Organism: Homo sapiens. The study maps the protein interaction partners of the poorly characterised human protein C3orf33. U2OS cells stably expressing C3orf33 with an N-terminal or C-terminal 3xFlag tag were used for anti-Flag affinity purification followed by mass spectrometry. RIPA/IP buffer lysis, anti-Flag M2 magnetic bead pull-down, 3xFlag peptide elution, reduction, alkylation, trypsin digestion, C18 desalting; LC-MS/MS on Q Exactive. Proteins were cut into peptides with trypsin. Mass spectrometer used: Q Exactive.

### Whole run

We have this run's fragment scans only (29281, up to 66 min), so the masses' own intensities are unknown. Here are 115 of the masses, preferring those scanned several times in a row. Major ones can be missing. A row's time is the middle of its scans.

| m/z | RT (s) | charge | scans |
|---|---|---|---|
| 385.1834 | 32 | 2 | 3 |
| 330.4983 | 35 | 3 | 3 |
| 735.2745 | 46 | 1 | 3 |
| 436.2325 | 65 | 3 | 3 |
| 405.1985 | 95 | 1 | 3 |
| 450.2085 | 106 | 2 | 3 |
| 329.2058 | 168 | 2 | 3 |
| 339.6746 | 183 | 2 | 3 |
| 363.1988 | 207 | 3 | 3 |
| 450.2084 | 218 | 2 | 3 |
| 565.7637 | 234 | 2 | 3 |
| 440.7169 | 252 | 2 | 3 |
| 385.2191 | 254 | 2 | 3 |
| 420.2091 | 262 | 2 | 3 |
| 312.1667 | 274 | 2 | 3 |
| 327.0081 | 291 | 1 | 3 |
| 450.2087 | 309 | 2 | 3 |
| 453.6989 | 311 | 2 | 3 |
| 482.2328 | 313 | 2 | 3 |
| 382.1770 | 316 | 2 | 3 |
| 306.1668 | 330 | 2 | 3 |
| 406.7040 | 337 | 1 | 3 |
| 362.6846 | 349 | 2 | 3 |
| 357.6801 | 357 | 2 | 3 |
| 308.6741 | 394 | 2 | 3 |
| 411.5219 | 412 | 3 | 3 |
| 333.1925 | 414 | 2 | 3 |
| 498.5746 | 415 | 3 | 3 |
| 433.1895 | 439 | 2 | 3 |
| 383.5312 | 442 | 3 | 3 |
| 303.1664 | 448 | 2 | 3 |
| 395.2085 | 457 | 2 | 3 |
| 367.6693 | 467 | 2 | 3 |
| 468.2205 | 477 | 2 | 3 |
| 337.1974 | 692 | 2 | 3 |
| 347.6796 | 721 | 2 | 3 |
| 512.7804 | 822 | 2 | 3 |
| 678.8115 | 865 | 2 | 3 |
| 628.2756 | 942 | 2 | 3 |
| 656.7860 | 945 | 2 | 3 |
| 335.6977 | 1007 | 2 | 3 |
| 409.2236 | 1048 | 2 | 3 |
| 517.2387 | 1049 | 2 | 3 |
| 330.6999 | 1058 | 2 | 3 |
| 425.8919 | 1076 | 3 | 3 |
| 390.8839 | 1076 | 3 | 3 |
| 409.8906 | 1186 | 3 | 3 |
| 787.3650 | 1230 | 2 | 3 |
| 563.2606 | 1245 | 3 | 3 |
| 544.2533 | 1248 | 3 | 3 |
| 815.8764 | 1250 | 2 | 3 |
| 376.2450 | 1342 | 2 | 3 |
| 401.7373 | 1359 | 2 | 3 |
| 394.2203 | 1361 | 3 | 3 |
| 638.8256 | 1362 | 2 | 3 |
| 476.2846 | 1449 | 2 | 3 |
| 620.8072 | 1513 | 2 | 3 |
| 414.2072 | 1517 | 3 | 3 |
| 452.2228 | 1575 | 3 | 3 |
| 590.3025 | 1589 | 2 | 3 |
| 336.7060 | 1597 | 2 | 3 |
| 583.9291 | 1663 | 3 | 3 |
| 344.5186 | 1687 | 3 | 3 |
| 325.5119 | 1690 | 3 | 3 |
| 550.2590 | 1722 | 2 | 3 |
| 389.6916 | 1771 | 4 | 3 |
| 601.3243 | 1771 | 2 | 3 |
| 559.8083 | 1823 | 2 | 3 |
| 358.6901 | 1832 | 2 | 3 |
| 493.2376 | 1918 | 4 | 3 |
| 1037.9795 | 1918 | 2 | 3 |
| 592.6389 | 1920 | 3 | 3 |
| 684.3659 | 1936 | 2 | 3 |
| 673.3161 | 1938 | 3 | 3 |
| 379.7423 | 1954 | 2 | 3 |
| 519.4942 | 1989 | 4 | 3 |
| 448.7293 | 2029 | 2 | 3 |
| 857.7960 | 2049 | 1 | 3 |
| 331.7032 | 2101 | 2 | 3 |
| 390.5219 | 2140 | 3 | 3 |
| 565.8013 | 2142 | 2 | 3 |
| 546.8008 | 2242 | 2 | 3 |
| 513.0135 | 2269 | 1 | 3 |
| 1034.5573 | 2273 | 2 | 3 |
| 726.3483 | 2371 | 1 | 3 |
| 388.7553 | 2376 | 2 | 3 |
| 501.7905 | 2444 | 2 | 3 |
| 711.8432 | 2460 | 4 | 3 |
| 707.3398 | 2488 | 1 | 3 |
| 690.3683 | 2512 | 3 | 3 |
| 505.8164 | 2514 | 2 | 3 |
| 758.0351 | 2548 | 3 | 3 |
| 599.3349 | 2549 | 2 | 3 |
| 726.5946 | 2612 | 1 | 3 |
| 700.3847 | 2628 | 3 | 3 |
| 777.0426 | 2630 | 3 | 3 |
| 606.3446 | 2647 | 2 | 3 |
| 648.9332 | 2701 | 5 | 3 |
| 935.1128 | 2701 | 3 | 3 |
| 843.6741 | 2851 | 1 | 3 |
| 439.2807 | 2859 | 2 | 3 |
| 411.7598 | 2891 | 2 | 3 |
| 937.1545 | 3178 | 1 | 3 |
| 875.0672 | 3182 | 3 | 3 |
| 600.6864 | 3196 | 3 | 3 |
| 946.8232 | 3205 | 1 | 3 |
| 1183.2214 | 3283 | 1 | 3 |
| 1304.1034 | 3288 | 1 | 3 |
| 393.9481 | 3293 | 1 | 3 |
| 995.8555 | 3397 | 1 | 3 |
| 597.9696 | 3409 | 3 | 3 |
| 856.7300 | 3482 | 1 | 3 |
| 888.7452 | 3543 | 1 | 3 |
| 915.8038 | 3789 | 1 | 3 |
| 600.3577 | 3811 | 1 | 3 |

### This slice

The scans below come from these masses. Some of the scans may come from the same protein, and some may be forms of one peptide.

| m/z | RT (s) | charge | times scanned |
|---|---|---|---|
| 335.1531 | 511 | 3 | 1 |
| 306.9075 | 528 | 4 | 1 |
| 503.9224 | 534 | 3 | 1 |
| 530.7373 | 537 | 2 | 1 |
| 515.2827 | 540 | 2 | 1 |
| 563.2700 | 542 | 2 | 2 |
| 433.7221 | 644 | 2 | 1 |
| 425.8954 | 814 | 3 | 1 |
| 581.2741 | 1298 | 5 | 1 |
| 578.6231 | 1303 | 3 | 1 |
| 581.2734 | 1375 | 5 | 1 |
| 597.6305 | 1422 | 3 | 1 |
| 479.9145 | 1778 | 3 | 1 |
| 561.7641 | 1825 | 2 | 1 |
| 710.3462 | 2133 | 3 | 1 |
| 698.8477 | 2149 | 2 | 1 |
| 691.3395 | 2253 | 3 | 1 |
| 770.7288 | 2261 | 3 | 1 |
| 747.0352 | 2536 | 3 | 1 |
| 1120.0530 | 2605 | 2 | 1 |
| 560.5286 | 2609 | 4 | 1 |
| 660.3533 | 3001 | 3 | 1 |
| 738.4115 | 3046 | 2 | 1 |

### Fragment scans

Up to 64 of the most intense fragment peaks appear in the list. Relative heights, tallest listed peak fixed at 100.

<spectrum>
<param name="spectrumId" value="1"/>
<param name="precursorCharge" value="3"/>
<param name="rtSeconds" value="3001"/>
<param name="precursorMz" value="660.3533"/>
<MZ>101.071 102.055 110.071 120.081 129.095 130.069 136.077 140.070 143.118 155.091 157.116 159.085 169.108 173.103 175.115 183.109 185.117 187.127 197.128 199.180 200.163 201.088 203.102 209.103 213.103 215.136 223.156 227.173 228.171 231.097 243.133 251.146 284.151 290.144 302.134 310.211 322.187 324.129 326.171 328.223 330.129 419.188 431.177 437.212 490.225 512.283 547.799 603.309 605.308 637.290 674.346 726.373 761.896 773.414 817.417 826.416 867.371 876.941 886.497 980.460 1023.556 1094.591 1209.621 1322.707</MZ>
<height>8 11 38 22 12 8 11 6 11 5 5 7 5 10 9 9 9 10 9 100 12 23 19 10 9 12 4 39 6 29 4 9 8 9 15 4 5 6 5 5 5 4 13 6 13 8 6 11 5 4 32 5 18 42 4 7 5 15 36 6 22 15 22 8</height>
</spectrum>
ID: ILTEAEIDAHLVALAERD [99%]
Source protein: Proteasome subunit alpha type-6 (PSMA6, P60900)
What each peak is: 102.055 (immonium E); 110.071 (immonium H); 197.128 (internal LT-H2O); 199.180 (a2+); 201.088 (internal EA); 203.102 (internal TE-CO); 209.103 (internal AH); 215.136 (internal LT); 227.173 (b2+); 231.097 (internal TE); 243.133 (internal EI); 290.144 (y2+); 302.134 (internal TEA); 310.211 (b3-H2O+); 322.187 (internal AHL); 324.129 (internal DAH); 328.223 (b3+); 330.129 (internal EAE); 419.188 (y3+); 431.177 (internal TEAE); 437.212 (internal IDAH); 490.225 (y4+); 512.283 (y9++); 547.799 (y10++); 603.309 (y5+); 605.308 (y11++); 674.346 (y6+); 726.373 (y13++); 761.896 (y14++); 773.414 (y7+); 817.417 (y15-H2O++); 826.416 (y15++); 876.941 (y16++); 886.497 (y8+); 1023.556 (y9+); 1094.591 (y10+); 1209.621 (y11+); 1322.707 (y12+)

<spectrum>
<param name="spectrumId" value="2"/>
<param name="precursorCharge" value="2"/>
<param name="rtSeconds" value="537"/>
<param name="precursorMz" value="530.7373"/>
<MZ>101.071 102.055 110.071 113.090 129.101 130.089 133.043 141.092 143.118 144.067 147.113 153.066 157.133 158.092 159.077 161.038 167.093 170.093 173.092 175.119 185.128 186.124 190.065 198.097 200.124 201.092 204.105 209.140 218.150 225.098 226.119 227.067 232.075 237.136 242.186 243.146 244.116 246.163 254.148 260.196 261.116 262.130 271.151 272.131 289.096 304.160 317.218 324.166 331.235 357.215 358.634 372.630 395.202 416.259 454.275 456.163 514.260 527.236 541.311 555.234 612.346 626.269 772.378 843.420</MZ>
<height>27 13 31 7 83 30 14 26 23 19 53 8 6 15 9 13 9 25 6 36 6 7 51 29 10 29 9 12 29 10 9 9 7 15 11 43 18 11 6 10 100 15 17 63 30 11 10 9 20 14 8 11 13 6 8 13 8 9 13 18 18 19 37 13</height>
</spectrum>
ID: [Carbamidomethyl]-C[Carbamidomethyl]AC[Carbamidomethyl]ASHVAK [75%]
Source protein: Drebrin (DBN1, Q16643), if the peptide is right
What each peak is: 110.071 (immonium H); 129.101 (y1-H2O+); 133.043 (immonium C(cam)); 147.113 (y1+); 190.065 (a1+); 218.150 (y2+); 289.096 (b2+); 317.218 (y3+); 324.166 (internal SHV); 372.630 (b6++); 395.202 (internal ASHV); 454.275 (y4+); 456.163 (internal C[Carbamidomethyl]ASH); 541.311 (y5+); 612.346 (y6+); 772.378 (y7+); 843.420 (y8+)

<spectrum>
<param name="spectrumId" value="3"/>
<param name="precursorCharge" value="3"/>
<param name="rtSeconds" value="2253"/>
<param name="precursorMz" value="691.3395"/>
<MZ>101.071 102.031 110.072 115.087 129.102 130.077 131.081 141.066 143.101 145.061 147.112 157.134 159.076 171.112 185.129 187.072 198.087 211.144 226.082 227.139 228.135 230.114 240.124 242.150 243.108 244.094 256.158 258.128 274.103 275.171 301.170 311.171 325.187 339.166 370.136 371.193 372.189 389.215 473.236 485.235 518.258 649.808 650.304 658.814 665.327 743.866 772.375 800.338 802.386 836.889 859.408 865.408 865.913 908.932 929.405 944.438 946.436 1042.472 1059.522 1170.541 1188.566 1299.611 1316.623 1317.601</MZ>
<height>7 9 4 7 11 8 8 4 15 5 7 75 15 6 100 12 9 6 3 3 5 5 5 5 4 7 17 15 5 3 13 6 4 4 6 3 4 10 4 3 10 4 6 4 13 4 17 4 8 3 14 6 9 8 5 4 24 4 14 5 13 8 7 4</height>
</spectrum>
ID: LAASGEGGLQELSGHFENQK [99%]
Source protein: Drebrin (DBN1, Q16643)
What each peak is: 101.071 (immonium Q); 110.072 (immonium H); 129.102 (y1-H2O+); 131.081 (internal AS-CO); 141.066 (internal AS-H2O); 145.061 (internal SG); 147.112 (y1+); 157.134 (a2+); 159.076 (internal AS); 171.112 (internal GL); 185.129 (b2+); 187.072 (internal GE); 226.082 (internal EN-H2O); 228.135 (internal GGL); 230.114 (internal AAS); 242.150 (internal LQ); 243.108 (internal NQ); 244.094 (internal EN); 274.103 (internal SGE); 275.171 (y2+); 325.187 (b4-H2O+); 371.193 (internal LQE); 372.189 (y3-NH3+); 389.215 (y3+); 518.258 (y4+); 649.808 (y11-H2O++); 650.304 (y11-NH3++); 658.814 (y11++); 665.327 (y5+); 743.866 (y13++); 772.375 (y14++); 802.386 (y6+); 836.889 (y15++); 859.408 (y7+); 865.408 (y16++); 865.913 (y16++ isotope); 908.932 (y17++); 929.405 (y8-NH3+); 944.438 (y18++); 946.436 (y8+); 1059.522 (y9+); 1170.541 (y10-H2O+); 1188.566 (y10+); 1299.611 (y11-NH3+); 1316.623 (y11+)

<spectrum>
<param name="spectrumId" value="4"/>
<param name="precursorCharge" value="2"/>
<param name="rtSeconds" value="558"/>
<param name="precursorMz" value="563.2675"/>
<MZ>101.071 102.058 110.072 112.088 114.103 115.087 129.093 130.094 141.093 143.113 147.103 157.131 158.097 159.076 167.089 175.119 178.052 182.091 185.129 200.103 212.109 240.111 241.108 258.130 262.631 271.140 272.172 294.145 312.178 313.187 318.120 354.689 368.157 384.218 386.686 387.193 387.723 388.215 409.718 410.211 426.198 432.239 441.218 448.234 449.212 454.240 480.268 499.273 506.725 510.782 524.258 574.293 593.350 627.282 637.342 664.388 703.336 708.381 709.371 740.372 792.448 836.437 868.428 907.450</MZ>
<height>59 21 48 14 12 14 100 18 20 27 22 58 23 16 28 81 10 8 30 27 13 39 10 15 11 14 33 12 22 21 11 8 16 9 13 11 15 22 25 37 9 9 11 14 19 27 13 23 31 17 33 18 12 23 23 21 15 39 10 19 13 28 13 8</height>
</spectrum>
ID: EQQIE[Carbamidomethyl]EHR [70%]
Source protein: Drebrin (DBN1, Q16643), if the peptide is right
What each peak is: 101.071 (immonium Q); 110.072 (immonium H); 112.088 (immonium R-NH3); 175.119 (y1+); 312.178 (y2+); 368.157 (b3-H2O+); 426.198 (y6-NH3++); 441.218 (y3+); 627.282 (y4+); 740.372 (y5+); 868.428 (y6+)

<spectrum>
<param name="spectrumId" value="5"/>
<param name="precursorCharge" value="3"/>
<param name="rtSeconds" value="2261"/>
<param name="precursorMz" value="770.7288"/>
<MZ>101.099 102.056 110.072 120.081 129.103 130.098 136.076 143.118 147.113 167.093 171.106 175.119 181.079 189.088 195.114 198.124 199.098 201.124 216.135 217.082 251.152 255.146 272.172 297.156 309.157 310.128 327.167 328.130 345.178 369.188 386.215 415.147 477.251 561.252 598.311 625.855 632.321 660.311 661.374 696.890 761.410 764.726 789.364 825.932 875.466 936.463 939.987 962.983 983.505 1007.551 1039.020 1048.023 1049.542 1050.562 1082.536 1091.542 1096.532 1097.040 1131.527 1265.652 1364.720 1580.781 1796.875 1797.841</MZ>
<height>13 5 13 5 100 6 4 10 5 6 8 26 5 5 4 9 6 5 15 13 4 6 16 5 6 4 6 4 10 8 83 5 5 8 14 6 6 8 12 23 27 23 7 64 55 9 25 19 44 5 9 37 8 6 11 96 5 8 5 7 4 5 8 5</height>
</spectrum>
ID: KSESEVEEAAAIIAQRPDNPR [99%]
Source protein: Drebrin (DBN1, Q16643)
What each peak is: 102.056 (immonium E); 175.119 (y1+); 189.088 (internal SE-CO); 198.124 (b2-H2O+); 216.135 (b2+); 217.082 (internal SE); 255.146 (y2-NH3+); 272.172 (y2+); 327.167 (b3-H2O+); 345.178 (b3+); 369.188 (y3-NH3+); 386.215 (y3+); 477.251 (y8++); 561.252 (b5+); 625.855 (y11++); 661.374 (y12++); 696.890 (y13++); 761.410 (y14++); 764.726 (p-H2O+++); 789.364 (b7+); 825.932 (y15++); 875.466 (y16++); 936.463 (y8-NH3+); 939.987 (y17++); 962.983 (b18++); 983.505 (y18++); 1039.020 (y19-H2O++); 1048.023 (y19++); 1049.542 (y9-NH3+); 1082.536 (y20-H2O++); 1091.542 (y20++); 1131.527 (b11+)

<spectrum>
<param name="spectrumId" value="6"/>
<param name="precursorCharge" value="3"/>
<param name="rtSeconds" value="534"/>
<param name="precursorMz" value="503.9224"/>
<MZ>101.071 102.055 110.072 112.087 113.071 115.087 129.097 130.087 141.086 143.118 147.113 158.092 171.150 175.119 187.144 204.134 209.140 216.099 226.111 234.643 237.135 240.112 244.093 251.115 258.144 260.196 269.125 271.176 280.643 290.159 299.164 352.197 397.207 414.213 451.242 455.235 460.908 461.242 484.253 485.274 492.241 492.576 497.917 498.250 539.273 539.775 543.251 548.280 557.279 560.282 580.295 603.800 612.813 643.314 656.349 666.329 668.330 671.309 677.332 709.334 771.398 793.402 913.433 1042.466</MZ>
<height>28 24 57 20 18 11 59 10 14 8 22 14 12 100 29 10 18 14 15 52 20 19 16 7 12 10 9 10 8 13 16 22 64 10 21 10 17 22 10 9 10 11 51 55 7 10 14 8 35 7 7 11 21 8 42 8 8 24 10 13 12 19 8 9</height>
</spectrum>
ID: EREQQIEEHRR [99%]
Source protein: Drebrin (DBN1, Q16643)
What each peak is: 101.071 (immonium Q); 102.055 (a1+); 110.072 (immonium H); 112.087 (immonium R-NH3); 158.092 (y1-NH3+); 175.119 (y1+); 234.643 (y3++); 269.125 (b2-NH3+); 290.159 (y4-H2O++); 299.164 (y4++); 460.908 (y10+++); 461.242 (y10+++ isotope); 484.253 (y7++); 497.917 (p-H2O+++); 498.250 (p-NH3+++); 539.273 (y8-H2O++); 539.775 (y8-NH3++); 543.251 (b4+); 548.280 (y8++); 580.295 (y4-NH3+); 603.800 (y9-H2O++); 612.813 (y9++); 643.314 (a5+); 668.330 (b10++); 671.309 (b5+); 709.334 (y5-NH3+); 913.433 (b7+); 1042.466 (b8+)

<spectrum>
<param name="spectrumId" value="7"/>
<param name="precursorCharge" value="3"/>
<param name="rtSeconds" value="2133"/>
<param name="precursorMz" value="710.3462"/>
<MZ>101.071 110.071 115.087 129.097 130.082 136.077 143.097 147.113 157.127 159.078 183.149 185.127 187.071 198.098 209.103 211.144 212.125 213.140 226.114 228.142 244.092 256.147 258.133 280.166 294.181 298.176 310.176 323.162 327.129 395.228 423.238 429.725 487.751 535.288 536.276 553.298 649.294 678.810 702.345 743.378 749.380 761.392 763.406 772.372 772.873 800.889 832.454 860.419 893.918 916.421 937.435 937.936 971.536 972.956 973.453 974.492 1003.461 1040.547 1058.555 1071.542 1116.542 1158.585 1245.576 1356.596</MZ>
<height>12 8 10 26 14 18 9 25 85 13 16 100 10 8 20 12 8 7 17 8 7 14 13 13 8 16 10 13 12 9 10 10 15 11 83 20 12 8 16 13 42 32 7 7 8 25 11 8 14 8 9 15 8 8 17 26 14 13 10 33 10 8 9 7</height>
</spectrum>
Against scan 3, this peptide measures about 57.02 Da heavier. The peaks in common include scan 3's b2+ and y1+. Shifted by that mass, divided by the ion's charge: scan 3's y7+ to 916.421, y8+ to 1003.461, y9+ to 1116.542, y10+ to 1245.576, y13++ to 772.372.
ID: LAASGEGGLQELSGH[Carbamidomethyl]FENQK [60%]; alternatively LAASGEGGLQELSGHFE[Carbamidomethyl]NQK [10%]
Source protein: Drebrin (DBN1, Q16643), if the peptide is right
What each peak is (top candidate): 101.071 (immonium Q); 110.071 (immonium H); 147.113 (y1+); 185.127 (b2+); 244.092 (internal GEG); 678.810 (y11-NH3++); 772.372 (y13++); 772.873 (y13++ isotope); 800.889 (y14++); 893.918 (y16++); 916.421 (y7+); 937.435 (y17++); 937.936 (y17++ isotope); 972.956 (y18++); 973.453 (y18++ isotope); 1003.461 (y8+); 1116.542 (y9+); 1245.576 (y10+); 1356.596 (y11-NH3+)

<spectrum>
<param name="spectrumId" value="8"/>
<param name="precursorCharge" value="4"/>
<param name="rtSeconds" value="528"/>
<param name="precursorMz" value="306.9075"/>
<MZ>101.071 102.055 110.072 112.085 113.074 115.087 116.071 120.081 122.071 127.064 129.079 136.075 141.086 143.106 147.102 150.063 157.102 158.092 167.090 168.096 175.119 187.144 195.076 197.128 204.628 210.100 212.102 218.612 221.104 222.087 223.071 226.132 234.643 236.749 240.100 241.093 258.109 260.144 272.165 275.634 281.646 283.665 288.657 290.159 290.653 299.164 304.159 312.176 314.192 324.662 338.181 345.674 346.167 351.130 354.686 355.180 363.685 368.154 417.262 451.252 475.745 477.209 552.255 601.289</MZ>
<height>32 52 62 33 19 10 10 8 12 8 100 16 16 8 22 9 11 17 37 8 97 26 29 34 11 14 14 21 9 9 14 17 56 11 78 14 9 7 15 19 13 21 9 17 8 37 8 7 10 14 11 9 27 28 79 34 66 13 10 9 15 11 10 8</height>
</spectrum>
Compared with scan 6, the neutral mass is about 285.14 Da lighter. The peaks in common include scan 6's y1+, y3++ and y4++. Moved by the same mass: scan 6's b4+ to 258.109 (b2+ here).
ID: EQQIEEHRR [99%]
Source protein: Drebrin (DBN1, Q16643)
What each peak is: 101.071 (immonium Q); 102.055 (a1+); 110.072 (immonium H); 158.092 (y1-NH3+); 175.119 (y1+); 226.132 (y3-NH3++); 234.643 (y3++); 240.100 (b2-H2O+); 258.109 (b2+); 290.159 (y4-H2O++); 290.653 (y4-NH3++); 299.164 (y4++); 314.192 (y2-NH3+); 363.685 (y5++); 368.154 (b3-H2O+); 451.252 (y3-NH3+); 475.745 (y7-NH3++); 552.255 (internal EEHR)

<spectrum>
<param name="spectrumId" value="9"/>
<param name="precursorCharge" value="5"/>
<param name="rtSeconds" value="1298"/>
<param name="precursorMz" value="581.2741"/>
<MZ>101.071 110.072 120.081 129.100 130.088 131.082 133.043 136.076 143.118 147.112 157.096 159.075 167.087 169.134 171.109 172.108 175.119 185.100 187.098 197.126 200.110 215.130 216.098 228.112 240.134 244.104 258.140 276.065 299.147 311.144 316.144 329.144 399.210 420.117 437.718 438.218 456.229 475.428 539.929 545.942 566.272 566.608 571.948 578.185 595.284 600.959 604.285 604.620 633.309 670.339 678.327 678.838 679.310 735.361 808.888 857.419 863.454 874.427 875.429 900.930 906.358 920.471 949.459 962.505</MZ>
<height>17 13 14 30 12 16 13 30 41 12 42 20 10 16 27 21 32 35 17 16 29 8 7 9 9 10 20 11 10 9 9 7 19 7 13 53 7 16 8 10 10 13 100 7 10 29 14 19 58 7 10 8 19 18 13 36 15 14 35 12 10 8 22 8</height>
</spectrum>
ID: VASASAGSC[Carbamidomethyl]DVPSPFNHRPGSH[Carbamidomethyl]LDSHR [15%]; alternatively VASASAGSC[Carbamidomethyl]DVPSPFNH[Carbamidomethyl]RPGSHLDSHR [10%]; alternatively VASASAGSC[Carbamidomethyl]DVPSPFNHRPGSHLDSH[Carbamidomethyl]R [10%]
Source protein: Drebrin (DBN1, Q16643), if the peptide is right
What each peak is (top candidate): 110.072 (immonium H); 120.081 (immonium F); 131.082 (internal AS-CO); 133.043 (immonium C(cam)); 143.118 (a2+); 159.075 (internal AS); 171.109 (b2+); 175.119 (y1+); 200.110 (y3++); 216.098 (internal SAG); 240.134 (b3-H2O+); 258.140 (b3+); 276.065 (internal C[Carbamidomethyl]D); 399.210 (y3+); 420.117 (internal GSC[Carbamidomethyl]D); 571.948 (y14+++); 600.959 (y15+++); 633.309 (y16+++); 678.327 (y11++); 735.361 (y12++); 808.888 (y13++); 857.419 (y14++); 900.930 (y15++); 906.358 (b10+); 949.459 (y16++)

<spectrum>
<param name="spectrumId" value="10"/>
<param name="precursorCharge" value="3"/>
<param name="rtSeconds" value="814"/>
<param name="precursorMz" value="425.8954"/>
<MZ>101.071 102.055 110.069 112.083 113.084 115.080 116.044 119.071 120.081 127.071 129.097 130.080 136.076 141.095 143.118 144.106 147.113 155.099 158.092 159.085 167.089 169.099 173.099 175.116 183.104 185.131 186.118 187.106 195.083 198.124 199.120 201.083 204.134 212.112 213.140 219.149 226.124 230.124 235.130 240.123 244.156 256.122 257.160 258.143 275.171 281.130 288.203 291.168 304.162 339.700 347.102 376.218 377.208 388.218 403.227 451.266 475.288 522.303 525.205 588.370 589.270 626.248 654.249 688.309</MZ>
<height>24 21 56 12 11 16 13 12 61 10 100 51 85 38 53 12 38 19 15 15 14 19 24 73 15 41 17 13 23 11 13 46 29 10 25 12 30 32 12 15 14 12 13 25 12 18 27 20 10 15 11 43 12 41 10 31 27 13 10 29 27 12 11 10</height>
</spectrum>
ID: [Carbamidomethyl]-GKDC[Carbamidomethyl]AVIVTQK [25%]; alternatively GK[Carbamidomethyl]DC[Carbamidomethyl]AVIVTQK [5%]; alternatively GKD[Carbamidomethyl]C[Carbamidomethyl]AVIVTQK [5%]
Source protein: Proteasome subunit alpha type-6 (PSMA6, P60900), if the peptide is right
What each peak is (top candidate): 101.071 (immonium Q); 147.113 (y1+); 257.160 (y2-H2O+); 258.143 (y2-NH3+); 275.171 (y2+); 376.218 (y3+); 475.288 (y4+); 588.370 (y5+); 688.309 (b6+)

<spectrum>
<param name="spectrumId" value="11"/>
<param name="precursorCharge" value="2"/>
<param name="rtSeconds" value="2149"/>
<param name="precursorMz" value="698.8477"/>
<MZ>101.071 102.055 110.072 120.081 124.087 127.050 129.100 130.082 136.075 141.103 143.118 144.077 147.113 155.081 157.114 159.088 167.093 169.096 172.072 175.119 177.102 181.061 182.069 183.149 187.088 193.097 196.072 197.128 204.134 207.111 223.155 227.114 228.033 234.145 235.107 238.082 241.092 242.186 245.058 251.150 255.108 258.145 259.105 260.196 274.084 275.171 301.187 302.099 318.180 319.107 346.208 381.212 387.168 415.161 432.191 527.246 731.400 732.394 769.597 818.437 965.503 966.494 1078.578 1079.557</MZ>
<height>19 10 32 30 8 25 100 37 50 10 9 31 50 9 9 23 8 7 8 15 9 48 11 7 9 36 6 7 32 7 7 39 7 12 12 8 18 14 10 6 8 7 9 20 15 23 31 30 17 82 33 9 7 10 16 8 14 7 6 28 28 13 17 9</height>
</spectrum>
ID: [Carbamidomethyl]-NM[Oxidation]LFSGTNIAAGK [90%]
Source protein: Sarcoplasmic/endoplasmic reticulum calcium ATPase 2 (ATP2A2, P16615) (or a close relative)
What each peak is: 120.081 (immonium F); 144.077 (a1+); 147.113 (y1+); 172.072 (b1+); 204.134 (y2+); 255.108 (b2-CH4SO+); 258.145 (y3-NH3+); 275.171 (y3+); 319.107 (b2+); 346.208 (y4+); 415.161 (b3-NH3+); 432.191 (b3+); 731.400 (y8+); 818.437 (y9+); 965.503 (y10+)

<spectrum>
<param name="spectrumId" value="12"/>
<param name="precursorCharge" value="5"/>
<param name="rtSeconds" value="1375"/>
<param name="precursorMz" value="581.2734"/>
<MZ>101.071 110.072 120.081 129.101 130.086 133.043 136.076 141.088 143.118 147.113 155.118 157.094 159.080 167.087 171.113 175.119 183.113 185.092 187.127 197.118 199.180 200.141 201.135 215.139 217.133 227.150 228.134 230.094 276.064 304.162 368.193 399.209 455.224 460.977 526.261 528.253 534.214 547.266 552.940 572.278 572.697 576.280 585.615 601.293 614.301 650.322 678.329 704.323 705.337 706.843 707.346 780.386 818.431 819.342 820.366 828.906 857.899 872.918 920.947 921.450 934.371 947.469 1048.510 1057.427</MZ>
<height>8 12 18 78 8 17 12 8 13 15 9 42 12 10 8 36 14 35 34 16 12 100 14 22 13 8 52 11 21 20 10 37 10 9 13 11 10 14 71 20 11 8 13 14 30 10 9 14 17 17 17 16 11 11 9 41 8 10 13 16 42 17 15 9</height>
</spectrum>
ID: [Carbamidomethyl]-VASASAGSC[Carbamidomethyl]DVPSPFNHRPGSHLDSHR [40%]
Source protein: Drebrin (DBN1, Q16643), if the peptide is right
What each peak is: 110.072 (immonium H); 120.081 (immonium F); 129.101 (a1+); 133.043 (immonium C(cam)); 175.119 (y1+); 185.092 (internal PS); 200.141 (a2+); 228.134 (b2+); 276.064 (internal C[Carbamidomethyl]D); 368.193 (b4-H2O+); 399.209 (y3+); 455.224 (b5-H2O+); 526.261 (b6-H2O+); 552.940 (y14+++); 601.293 (b7+); 614.301 (y16+++); 706.843 (y12++); 707.346 (y12++ isotope); 780.386 (y13++); 828.906 (y14++); 920.947 (y16++); 921.450 (y16++ isotope)

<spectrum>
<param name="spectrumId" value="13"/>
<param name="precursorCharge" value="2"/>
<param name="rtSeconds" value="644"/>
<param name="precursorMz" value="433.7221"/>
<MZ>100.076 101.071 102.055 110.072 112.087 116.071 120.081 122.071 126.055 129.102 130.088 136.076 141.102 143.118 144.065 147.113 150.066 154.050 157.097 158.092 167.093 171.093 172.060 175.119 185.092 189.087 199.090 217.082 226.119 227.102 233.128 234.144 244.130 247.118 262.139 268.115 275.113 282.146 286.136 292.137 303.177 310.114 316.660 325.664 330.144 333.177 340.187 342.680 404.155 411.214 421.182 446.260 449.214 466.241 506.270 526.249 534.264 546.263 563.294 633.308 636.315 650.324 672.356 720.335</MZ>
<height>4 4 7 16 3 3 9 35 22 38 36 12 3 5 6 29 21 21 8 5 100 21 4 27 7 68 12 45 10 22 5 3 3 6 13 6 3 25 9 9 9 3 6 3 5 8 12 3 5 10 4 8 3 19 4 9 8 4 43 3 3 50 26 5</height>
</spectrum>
ID: [Carbamidomethyl]-HPELADK [60%]; alternatively H[Carbamidomethyl]PELADK [30%]
Source protein: Small ribosomal subunit protein eS10 (RPS10, P46783) (or a close relative)
What each peak is (top candidate): 102.055 (immonium E); 110.072 (immonium H); 129.102 (y1-H2O+); 130.088 (y1-NH3+); 147.113 (y1+); 167.093 (a1+); 244.130 (y2-H2O+); 262.139 (y2+); 292.137 (b2+); 333.177 (y3+); 340.187 (internal PEL); 421.182 (b3+); 446.260 (y4+); 506.270 (a4+); 526.249 (internal PELAD); 534.264 (b4+); 672.356 (y6+); 720.335 (b6+)

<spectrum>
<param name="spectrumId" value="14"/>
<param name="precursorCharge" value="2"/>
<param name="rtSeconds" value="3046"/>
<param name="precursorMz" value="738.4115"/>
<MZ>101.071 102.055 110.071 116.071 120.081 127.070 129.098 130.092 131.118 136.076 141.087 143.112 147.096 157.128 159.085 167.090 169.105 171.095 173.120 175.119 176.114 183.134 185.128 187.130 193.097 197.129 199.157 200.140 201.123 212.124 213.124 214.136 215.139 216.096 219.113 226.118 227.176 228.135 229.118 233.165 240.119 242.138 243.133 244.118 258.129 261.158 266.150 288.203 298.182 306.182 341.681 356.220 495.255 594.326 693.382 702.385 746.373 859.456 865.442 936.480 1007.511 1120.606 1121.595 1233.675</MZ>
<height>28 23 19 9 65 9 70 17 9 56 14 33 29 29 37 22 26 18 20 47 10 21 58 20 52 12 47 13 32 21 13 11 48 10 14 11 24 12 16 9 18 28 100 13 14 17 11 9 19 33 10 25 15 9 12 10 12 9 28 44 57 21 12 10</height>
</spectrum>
ID: LELLAAYE[Carbamidomethyl]EVIR [35%]; alternatively LELLAAYEE[Carbamidomethyl]VIR [35%]
Source protein: Drebrin (DBN1, Q16643), if the peptide is right
What each peak is (top candidate): 102.055 (immonium E); 136.076 (immonium Y); 175.119 (y1+); 215.139 (a2+); 243.133 (b2+); 288.203 (y2+); 356.220 (b3+); 495.255 (y8-H2O++); 702.385 (y5+); 865.442 (y6+); 936.480 (y7+); 1007.511 (y8+); 1120.606 (y9+); 1233.675 (y10+)

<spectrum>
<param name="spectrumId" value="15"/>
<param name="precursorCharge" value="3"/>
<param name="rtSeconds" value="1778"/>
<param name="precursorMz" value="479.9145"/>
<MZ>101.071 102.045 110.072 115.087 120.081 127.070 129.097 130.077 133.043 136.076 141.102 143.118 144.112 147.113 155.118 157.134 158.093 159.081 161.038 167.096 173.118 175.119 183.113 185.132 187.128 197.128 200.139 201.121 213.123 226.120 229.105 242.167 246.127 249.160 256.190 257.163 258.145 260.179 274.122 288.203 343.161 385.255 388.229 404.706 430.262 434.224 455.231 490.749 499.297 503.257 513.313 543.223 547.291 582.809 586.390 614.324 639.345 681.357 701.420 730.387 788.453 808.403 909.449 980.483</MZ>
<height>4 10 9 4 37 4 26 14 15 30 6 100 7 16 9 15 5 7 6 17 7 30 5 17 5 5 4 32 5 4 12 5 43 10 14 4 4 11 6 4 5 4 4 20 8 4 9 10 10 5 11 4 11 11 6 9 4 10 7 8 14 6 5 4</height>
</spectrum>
ID: C[Carbamidomethyl]LALATH[Carbamidomethyl]DNPLR [90%]
Source protein: Sarcoplasmic/endoplasmic reticulum calcium ATPase 2 (ATP2A2, P16615)
What each peak is: 110.072 (immonium H); 133.043 (a1+); 158.093 (y1-NH3+); 175.119 (y1+); 246.127 (a2+); 274.122 (b2+); 288.203 (y2+); 385.255 (y3+); 404.706 (y6++); 455.231 (y7++); 490.749 (y8++); 499.297 (y4+); 547.291 (y9++); 582.809 (y10++); 614.324 (y5+); 639.345 (y11++); 808.403 (y6+); 909.449 (y7+); 980.483 (y8+)

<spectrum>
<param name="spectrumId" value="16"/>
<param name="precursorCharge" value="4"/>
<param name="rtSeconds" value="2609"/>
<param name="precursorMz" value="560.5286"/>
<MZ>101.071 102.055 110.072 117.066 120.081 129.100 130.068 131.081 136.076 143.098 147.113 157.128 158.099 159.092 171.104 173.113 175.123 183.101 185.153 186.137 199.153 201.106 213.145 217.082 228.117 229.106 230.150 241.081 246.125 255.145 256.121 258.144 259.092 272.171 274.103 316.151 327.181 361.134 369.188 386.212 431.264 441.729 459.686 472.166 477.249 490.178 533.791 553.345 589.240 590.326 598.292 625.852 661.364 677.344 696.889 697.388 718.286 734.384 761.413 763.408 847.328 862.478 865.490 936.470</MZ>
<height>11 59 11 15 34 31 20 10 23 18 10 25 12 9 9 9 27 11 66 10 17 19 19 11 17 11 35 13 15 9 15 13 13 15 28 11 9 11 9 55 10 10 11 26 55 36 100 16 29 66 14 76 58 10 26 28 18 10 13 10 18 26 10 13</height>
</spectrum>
Compared with scan 5, this peptide measures about 71.08 Da lighter. Recurring here: scan 5's y2+, y3+, y8++, y11++, y12++, y13++ and y14++. Shifted by that mass: that scan's b3+ to 274.103 (b2+ here), b5+ to 490.178 (b4+ here), b7+ to 718.286 (b6+ here).
ID: [Carbamidomethyl]-SESEVEEAAAIIAQRPDNPR [70%]
Source protein: Drebrin (DBN1, Q16643), if the peptide is right
What each peak is: 101.071 (immonium Q); 102.055 (immonium E); 117.066 (a1+); 217.082 (internal ES); 241.081 (internal EE-H2O); 255.145 (y2-NH3+); 259.092 (internal EE); 272.171 (y2+); 274.103 (b2+); 316.151 (internal SEV); 361.134 (b3+); 369.188 (y3-NH3+); 386.212 (y3+); 441.729 (y7++); 472.166 (b4-H2O+); 477.249 (y8++); 490.178 (b4+); 533.791 (y9++); 589.240 (b5+); 590.326 (y10++); 598.292 (y5+); 625.852 (y11++); 661.364 (y12++); 696.889 (y13++); 697.388 (y13++ isotope); 718.286 (b6+); 761.413 (y14++); 847.328 (b7+); 936.470 (y8-NH3+)

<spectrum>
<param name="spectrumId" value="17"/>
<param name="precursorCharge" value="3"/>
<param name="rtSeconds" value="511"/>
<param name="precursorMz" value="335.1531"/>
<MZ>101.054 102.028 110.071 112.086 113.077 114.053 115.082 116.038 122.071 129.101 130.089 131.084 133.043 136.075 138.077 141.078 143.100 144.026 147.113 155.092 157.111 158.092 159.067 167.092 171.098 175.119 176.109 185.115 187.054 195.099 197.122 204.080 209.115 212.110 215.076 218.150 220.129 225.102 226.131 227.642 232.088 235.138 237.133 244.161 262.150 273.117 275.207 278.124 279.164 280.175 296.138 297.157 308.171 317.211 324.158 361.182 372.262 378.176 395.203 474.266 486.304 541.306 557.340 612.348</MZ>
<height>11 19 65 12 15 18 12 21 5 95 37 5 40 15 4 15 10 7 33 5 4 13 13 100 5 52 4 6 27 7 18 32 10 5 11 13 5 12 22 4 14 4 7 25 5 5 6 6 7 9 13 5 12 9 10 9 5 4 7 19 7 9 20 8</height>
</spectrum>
ID: C[Carbamidomethyl]AC[Carbamidomethyl]ASHVAK [99%]
Source protein: Drebrin (DBN1, Q16643)
What each peak is: 110.071 (immonium H); 129.101 (y1-H2O+); 133.043 (a1+); 147.113 (y1+); 204.080 (a2+); 218.150 (y2+); 227.642 (y4++); 262.150 (y5-H2O++); 278.124 (internal ASH-H2O); 296.138 (internal ASH); 308.171 (internal HVA); 378.176 (y7-NH3++); 395.203 (internal ASHV); 541.306 (y5+); 612.348 (y6+)

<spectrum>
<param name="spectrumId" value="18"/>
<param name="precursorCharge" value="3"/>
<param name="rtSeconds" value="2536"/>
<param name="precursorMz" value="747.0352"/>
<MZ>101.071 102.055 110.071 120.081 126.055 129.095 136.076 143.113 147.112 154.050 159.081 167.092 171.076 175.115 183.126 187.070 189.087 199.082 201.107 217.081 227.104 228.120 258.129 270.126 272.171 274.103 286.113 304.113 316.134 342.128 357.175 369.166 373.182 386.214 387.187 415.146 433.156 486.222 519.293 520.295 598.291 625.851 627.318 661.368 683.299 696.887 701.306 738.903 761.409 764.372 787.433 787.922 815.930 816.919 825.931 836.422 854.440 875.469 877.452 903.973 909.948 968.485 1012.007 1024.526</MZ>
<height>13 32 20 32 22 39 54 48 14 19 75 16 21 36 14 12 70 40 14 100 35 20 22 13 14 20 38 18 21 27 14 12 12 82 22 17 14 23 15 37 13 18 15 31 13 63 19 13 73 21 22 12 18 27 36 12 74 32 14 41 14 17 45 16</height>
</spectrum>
Against scan 5, the neutral mass is about 71.08 Da lighter. Shared peaks include that scan's y2+, y3+, y11++, y12++, y13++ and y14++.
ID: SESEVE[Carbamidomethyl]EAAAIIAQRPDNPR [70%]
Source protein: Drebrin (DBN1, Q16643), if the peptide is right
What each peak is: 101.071 (immonium Q); 102.055 (immonium E); 189.087 (a2+); 217.081 (b2+); 272.171 (y2+); 304.113 (b3+); 386.214 (y3+); 415.146 (b4-H2O+); 433.156 (b4+); 598.291 (y5+); 625.851 (y11++); 661.368 (y12++); 696.887 (y13++); 761.409 (y14++); 854.440 (y15++); 903.973 (y16++); 1012.007 (y18++)

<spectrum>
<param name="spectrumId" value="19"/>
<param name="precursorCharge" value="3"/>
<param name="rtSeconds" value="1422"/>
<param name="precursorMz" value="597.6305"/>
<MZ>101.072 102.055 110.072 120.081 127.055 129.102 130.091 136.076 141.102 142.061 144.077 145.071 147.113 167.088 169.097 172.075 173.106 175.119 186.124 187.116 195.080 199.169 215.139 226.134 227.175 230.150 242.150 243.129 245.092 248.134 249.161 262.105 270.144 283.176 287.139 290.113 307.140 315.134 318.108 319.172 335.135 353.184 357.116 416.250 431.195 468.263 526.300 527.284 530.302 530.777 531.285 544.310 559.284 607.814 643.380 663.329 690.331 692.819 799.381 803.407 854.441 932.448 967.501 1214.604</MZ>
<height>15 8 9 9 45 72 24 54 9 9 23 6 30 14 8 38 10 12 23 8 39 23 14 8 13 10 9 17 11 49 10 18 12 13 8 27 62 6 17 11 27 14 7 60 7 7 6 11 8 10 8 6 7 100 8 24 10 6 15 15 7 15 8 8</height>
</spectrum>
ID: [Carbamidomethyl]-NYLEPGKEC[Carbamidomethyl]VQPATK [75%]
Source protein: Sarcoplasmic/endoplasmic reticulum calcium ATPase 2 (ATP2A2, P16615), if the peptide is right
What each peak is: 101.072 (immonium Q); 102.055 (immonium E); 129.102 (y1-H2O+); 136.076 (immonium Y); 141.102 (internal PA-CO); 144.077 (a1+); 147.113 (y1+); 169.097 (internal PA); 172.075 (b1+); 186.124 (internal GK); 230.150 (y2-H2O+); 270.144 (internal PAT); 283.176 (internal PGK); 307.140 (a2+); 318.108 (b2-NH3+); 335.135 (b2+); 416.250 (y4+); 431.195 (b3-NH3+); 526.300 (y5-H2O+); 527.284 (y5-NH3+); 530.777 (y9++); 544.310 (y5+); 559.284 (y10++); 607.814 (y11++); 643.380 (y6+); 663.329 (y12-H2O++); 803.407 (y7+); 932.448 (y8+); 1214.604 (y11+)

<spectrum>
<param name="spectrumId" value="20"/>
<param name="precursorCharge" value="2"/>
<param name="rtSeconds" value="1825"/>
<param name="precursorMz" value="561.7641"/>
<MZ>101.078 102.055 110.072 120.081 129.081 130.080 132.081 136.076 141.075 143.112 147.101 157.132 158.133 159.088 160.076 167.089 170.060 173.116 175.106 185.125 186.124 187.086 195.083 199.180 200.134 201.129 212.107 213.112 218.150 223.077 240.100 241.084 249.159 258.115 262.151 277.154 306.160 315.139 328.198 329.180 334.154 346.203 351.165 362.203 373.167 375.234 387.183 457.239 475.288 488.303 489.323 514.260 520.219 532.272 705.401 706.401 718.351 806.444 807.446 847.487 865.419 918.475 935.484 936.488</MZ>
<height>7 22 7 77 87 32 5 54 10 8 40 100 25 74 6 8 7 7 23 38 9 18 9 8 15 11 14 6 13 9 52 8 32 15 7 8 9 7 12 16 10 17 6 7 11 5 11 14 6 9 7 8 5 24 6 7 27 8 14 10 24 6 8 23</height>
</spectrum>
ID: EQFWE[Carbamidomethyl]QAK [75%]
Source protein: Drebrin (DBN1, Q16643), if the peptide is right
What each peak is: 102.055 (a1+); 120.081 (immonium F); 218.150 (y2+); 240.100 (b2-H2O+); 241.084 (b2-NH3+); 328.198 (y3-H2O+); 329.180 (y3-NH3+); 351.165 (y5-NH3++); 514.260 (y4-H2O+); 520.219 (internal FWE[Carbamidomethyl]); 532.272 (y4+); 718.351 (y5+); 865.419 (y6+)

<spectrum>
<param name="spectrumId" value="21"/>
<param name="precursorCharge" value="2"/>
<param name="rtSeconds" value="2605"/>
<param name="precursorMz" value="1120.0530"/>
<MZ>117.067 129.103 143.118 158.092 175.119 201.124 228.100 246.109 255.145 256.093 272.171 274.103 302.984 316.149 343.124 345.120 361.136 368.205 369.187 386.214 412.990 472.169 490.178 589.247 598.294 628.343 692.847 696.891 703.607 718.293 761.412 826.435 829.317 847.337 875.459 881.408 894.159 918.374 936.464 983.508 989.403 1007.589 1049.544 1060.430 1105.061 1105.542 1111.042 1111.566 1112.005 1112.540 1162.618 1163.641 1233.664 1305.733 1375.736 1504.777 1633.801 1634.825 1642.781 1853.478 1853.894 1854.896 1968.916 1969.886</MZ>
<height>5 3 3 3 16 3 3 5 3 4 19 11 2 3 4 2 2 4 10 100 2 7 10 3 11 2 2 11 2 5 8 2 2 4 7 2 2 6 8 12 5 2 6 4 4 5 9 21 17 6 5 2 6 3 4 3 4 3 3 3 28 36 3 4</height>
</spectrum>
Against scan 5, this peptide measures about 71.07 Da lighter. The peaks in common include that scan's y1+, y2+, y3+, y13++, y14++, y16++ and y18++. Moved by the same mass: scan 5's b3+ to 274.103 (b2+ here), b5+ to 490.178 (b4+ here), b7+ to 718.293 (b6+ here).
ID: [Carbamidomethyl]-SESEVEEAAAIIAQRPDNPR [70%]
Source protein: Drebrin (DBN1, Q16643), if the peptide is right
What each peak is: 117.067 (a1+); 158.092 (y1-NH3+); 175.119 (y1+); 246.109 (a2+); 255.145 (y2-NH3+); 256.093 (b2-H2O+); 272.171 (y2+); 274.103 (b2+); 316.149 (internal SEV); 343.124 (b3-H2O+); 361.136 (b3+); 368.205 (y3-H2O+); 369.187 (y3-NH3+); 386.214 (y3+); 472.169 (b4-H2O+); 490.178 (b4+); 589.247 (b5+); 598.294 (y5+); 696.891 (y13++); 718.293 (b6+); 761.412 (y14++); 829.317 (b7-H2O+); 847.337 (b7+); 875.459 (y16++); 918.374 (b8+); 936.464 (y8-NH3+); 983.508 (y18++); 989.403 (b9+); 1049.544 (y9-NH3+); 1060.430 (b10+); 1111.042 (p-H2O++); 1162.618 (y10-NH3+); 1233.664 (y11-NH3+); 1375.736 (y13-NH3+); 1504.777 (y14-NH3+); 1853.894 (b17+); 1854.896 (b17+ isotope)

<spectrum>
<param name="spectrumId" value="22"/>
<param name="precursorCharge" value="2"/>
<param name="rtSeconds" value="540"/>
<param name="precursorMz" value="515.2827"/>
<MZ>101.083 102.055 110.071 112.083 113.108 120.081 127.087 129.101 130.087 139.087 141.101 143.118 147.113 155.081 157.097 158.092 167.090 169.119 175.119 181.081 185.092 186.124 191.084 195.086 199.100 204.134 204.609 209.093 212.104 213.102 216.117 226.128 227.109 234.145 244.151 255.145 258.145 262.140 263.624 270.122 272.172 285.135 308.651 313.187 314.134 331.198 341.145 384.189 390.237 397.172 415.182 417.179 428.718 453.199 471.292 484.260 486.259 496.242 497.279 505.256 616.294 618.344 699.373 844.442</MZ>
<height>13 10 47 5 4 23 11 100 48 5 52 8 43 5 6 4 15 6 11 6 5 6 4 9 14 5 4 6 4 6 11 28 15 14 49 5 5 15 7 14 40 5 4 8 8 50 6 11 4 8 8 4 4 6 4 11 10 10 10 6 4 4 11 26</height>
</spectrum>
ID: [Carbamidomethyl]-KPESTVPSK [75%]; alternatively K[Carbamidomethyl]PESTVPSK [15%]
Source protein: Intracellular hyaluronan-binding protein 4 (HABP4, Q5JVS0)
What each peak is (top candidate): 102.055 (immonium E); 129.101 (y1-H2O+); 130.087 (y1-NH3+); 147.113 (y1+); 186.124 (b1+); 234.145 (y2+); 313.187 (y3-H2O+); 314.134 (internal PES); 331.198 (y3+); 415.182 (internal PEST); 618.344 (y6+); 699.373 (b6+); 844.442 (y8+)

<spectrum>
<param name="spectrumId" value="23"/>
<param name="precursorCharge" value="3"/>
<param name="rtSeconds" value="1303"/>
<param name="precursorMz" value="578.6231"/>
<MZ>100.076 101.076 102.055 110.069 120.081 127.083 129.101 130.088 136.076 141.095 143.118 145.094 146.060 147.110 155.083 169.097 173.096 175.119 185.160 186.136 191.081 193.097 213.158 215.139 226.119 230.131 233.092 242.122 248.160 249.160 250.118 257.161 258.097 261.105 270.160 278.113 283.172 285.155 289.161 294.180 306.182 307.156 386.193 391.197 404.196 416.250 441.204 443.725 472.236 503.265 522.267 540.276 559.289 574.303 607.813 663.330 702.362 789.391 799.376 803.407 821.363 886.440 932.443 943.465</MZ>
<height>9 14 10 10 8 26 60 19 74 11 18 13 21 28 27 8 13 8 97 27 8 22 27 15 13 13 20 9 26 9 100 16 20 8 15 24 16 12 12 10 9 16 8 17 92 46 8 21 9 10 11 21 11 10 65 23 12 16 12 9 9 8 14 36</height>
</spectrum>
ID: NYLEPGKEC[Carbamidomethyl]VQPATK [99%]
Source protein: Sarcoplasmic/endoplasmic reticulum calcium ATPase 2 (ATP2A2, P16615)
What each peak is: 102.055 (immonium E); 129.101 (y1-H2O+); 130.088 (y1-NH3+); 136.076 (immonium Y); 248.160 (y2+); 250.118 (a2+); 278.113 (b2+); 391.197 (b3+); 416.250 (y4+); 522.267 (y9-NH3++); 559.289 (y10++); 607.813 (y11++); 663.330 (y12-H2O++); 803.407 (y7+); 932.443 (y8+)

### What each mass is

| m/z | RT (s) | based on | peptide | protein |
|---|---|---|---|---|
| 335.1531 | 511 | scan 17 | C[Carbamidomethyl]AC[Carbamidomethyl]ASHVAK | DBN1 |
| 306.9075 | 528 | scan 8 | EQQIEEHRR | DBN1 |
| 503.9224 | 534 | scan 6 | EREQQIEEHRR | DBN1 |
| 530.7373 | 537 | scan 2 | [Carbamidomethyl]-C[Carbamidomethyl]AC[Carbamidomethyl]ASHVAK (uncertain) | DBN1, if the peptide is right |
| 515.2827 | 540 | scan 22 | [Carbamidomethyl]-KPESTVPSK (site uncertain) | HABP4 |
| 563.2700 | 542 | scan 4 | EQQIE[Carbamidomethyl]EHR (uncertain) | DBN1, if the peptide is right |
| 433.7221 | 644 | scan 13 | [Carbamidomethyl]-HPELADK (site uncertain) | RPS10 (or a close relative) |
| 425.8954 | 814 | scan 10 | [Carbamidomethyl]-GKDC[Carbamidomethyl]AVIVTQK (only a guess) | PSMA6, if the peptide is right |
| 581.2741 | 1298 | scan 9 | VASASAGSC[Carbamidomethyl]DVPSPFNHRPGSH[Carbamidomethyl]LDSHR (only a guess) | DBN1, if the peptide is right |
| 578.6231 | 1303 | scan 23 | NYLEPGKEC[Carbamidomethyl]VQPATK | ATP2A2 |
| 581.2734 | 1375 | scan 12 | [Carbamidomethyl]-VASASAGSC[Carbamidomethyl]DVPSPFNHRPGSHLDSHR (only a guess) | DBN1, if the peptide is right |
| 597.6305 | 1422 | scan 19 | [Carbamidomethyl]-NYLEPGKEC[Carbamidomethyl]VQPATK (uncertain) | ATP2A2, if the peptide is right |
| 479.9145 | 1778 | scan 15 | C[Carbamidomethyl]LALATH[Carbamidomethyl]DNPLR | ATP2A2 |
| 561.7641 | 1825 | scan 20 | EQFWE[Carbamidomethyl]QAK (uncertain) | DBN1, if the peptide is right |
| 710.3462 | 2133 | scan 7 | LAASGEGGLQELSGH[Carbamidomethyl]FENQK (uncertain) | DBN1, if the peptide is right |
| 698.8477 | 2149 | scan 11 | [Carbamidomethyl]-NM[Oxidation]LFSGTNIAAGK | ATP2A2 (or a close relative) |
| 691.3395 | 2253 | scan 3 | LAASGEGGLQELSGHFENQK | DBN1 |
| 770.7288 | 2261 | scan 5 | KSESEVEEAAAIIAQRPDNPR | DBN1 |
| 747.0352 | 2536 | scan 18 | SESEVE[Carbamidomethyl]EAAAIIAQRPDNPR (uncertain) | DBN1, if the peptide is right |
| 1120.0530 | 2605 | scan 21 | [Carbamidomethyl]-SESEVEEAAAIIAQRPDNPR (uncertain) | DBN1, if the peptide is right |
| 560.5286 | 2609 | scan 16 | [Carbamidomethyl]-SESEVEEAAAIIAQRPDNPR (uncertain) | DBN1, if the peptide is right |
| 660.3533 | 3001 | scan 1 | ILTEAEIDAHLVALAERD | PSMA6 |
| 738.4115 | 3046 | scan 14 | LELLAAYE[Carbamidomethyl]EVIR (only a guess) | DBN1, if the peptide is right |

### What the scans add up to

- Scans 3, 5, 6, 8 and 17: 5 peptides of Drebrin (DBN1, Q16643). These scans cover residues 43-62, 96-104, 227-237 and 271-291 of its 649 residues. Scans 2, 4, 7, 9, 12, 14, 16, 18, 20 and 21 may belong here too.
- Scans 11, 15 and 23: 3 peptides of Sarcoplasmic/endoplasmic reticulum calcium ATPase 2 (ATP2A2, P16615). These scans cover residues 206-218, 560-571 and 989-1003 of its 1042 residues. 1 of the peptides could also come from a close relative. Scan 19 may belong here too.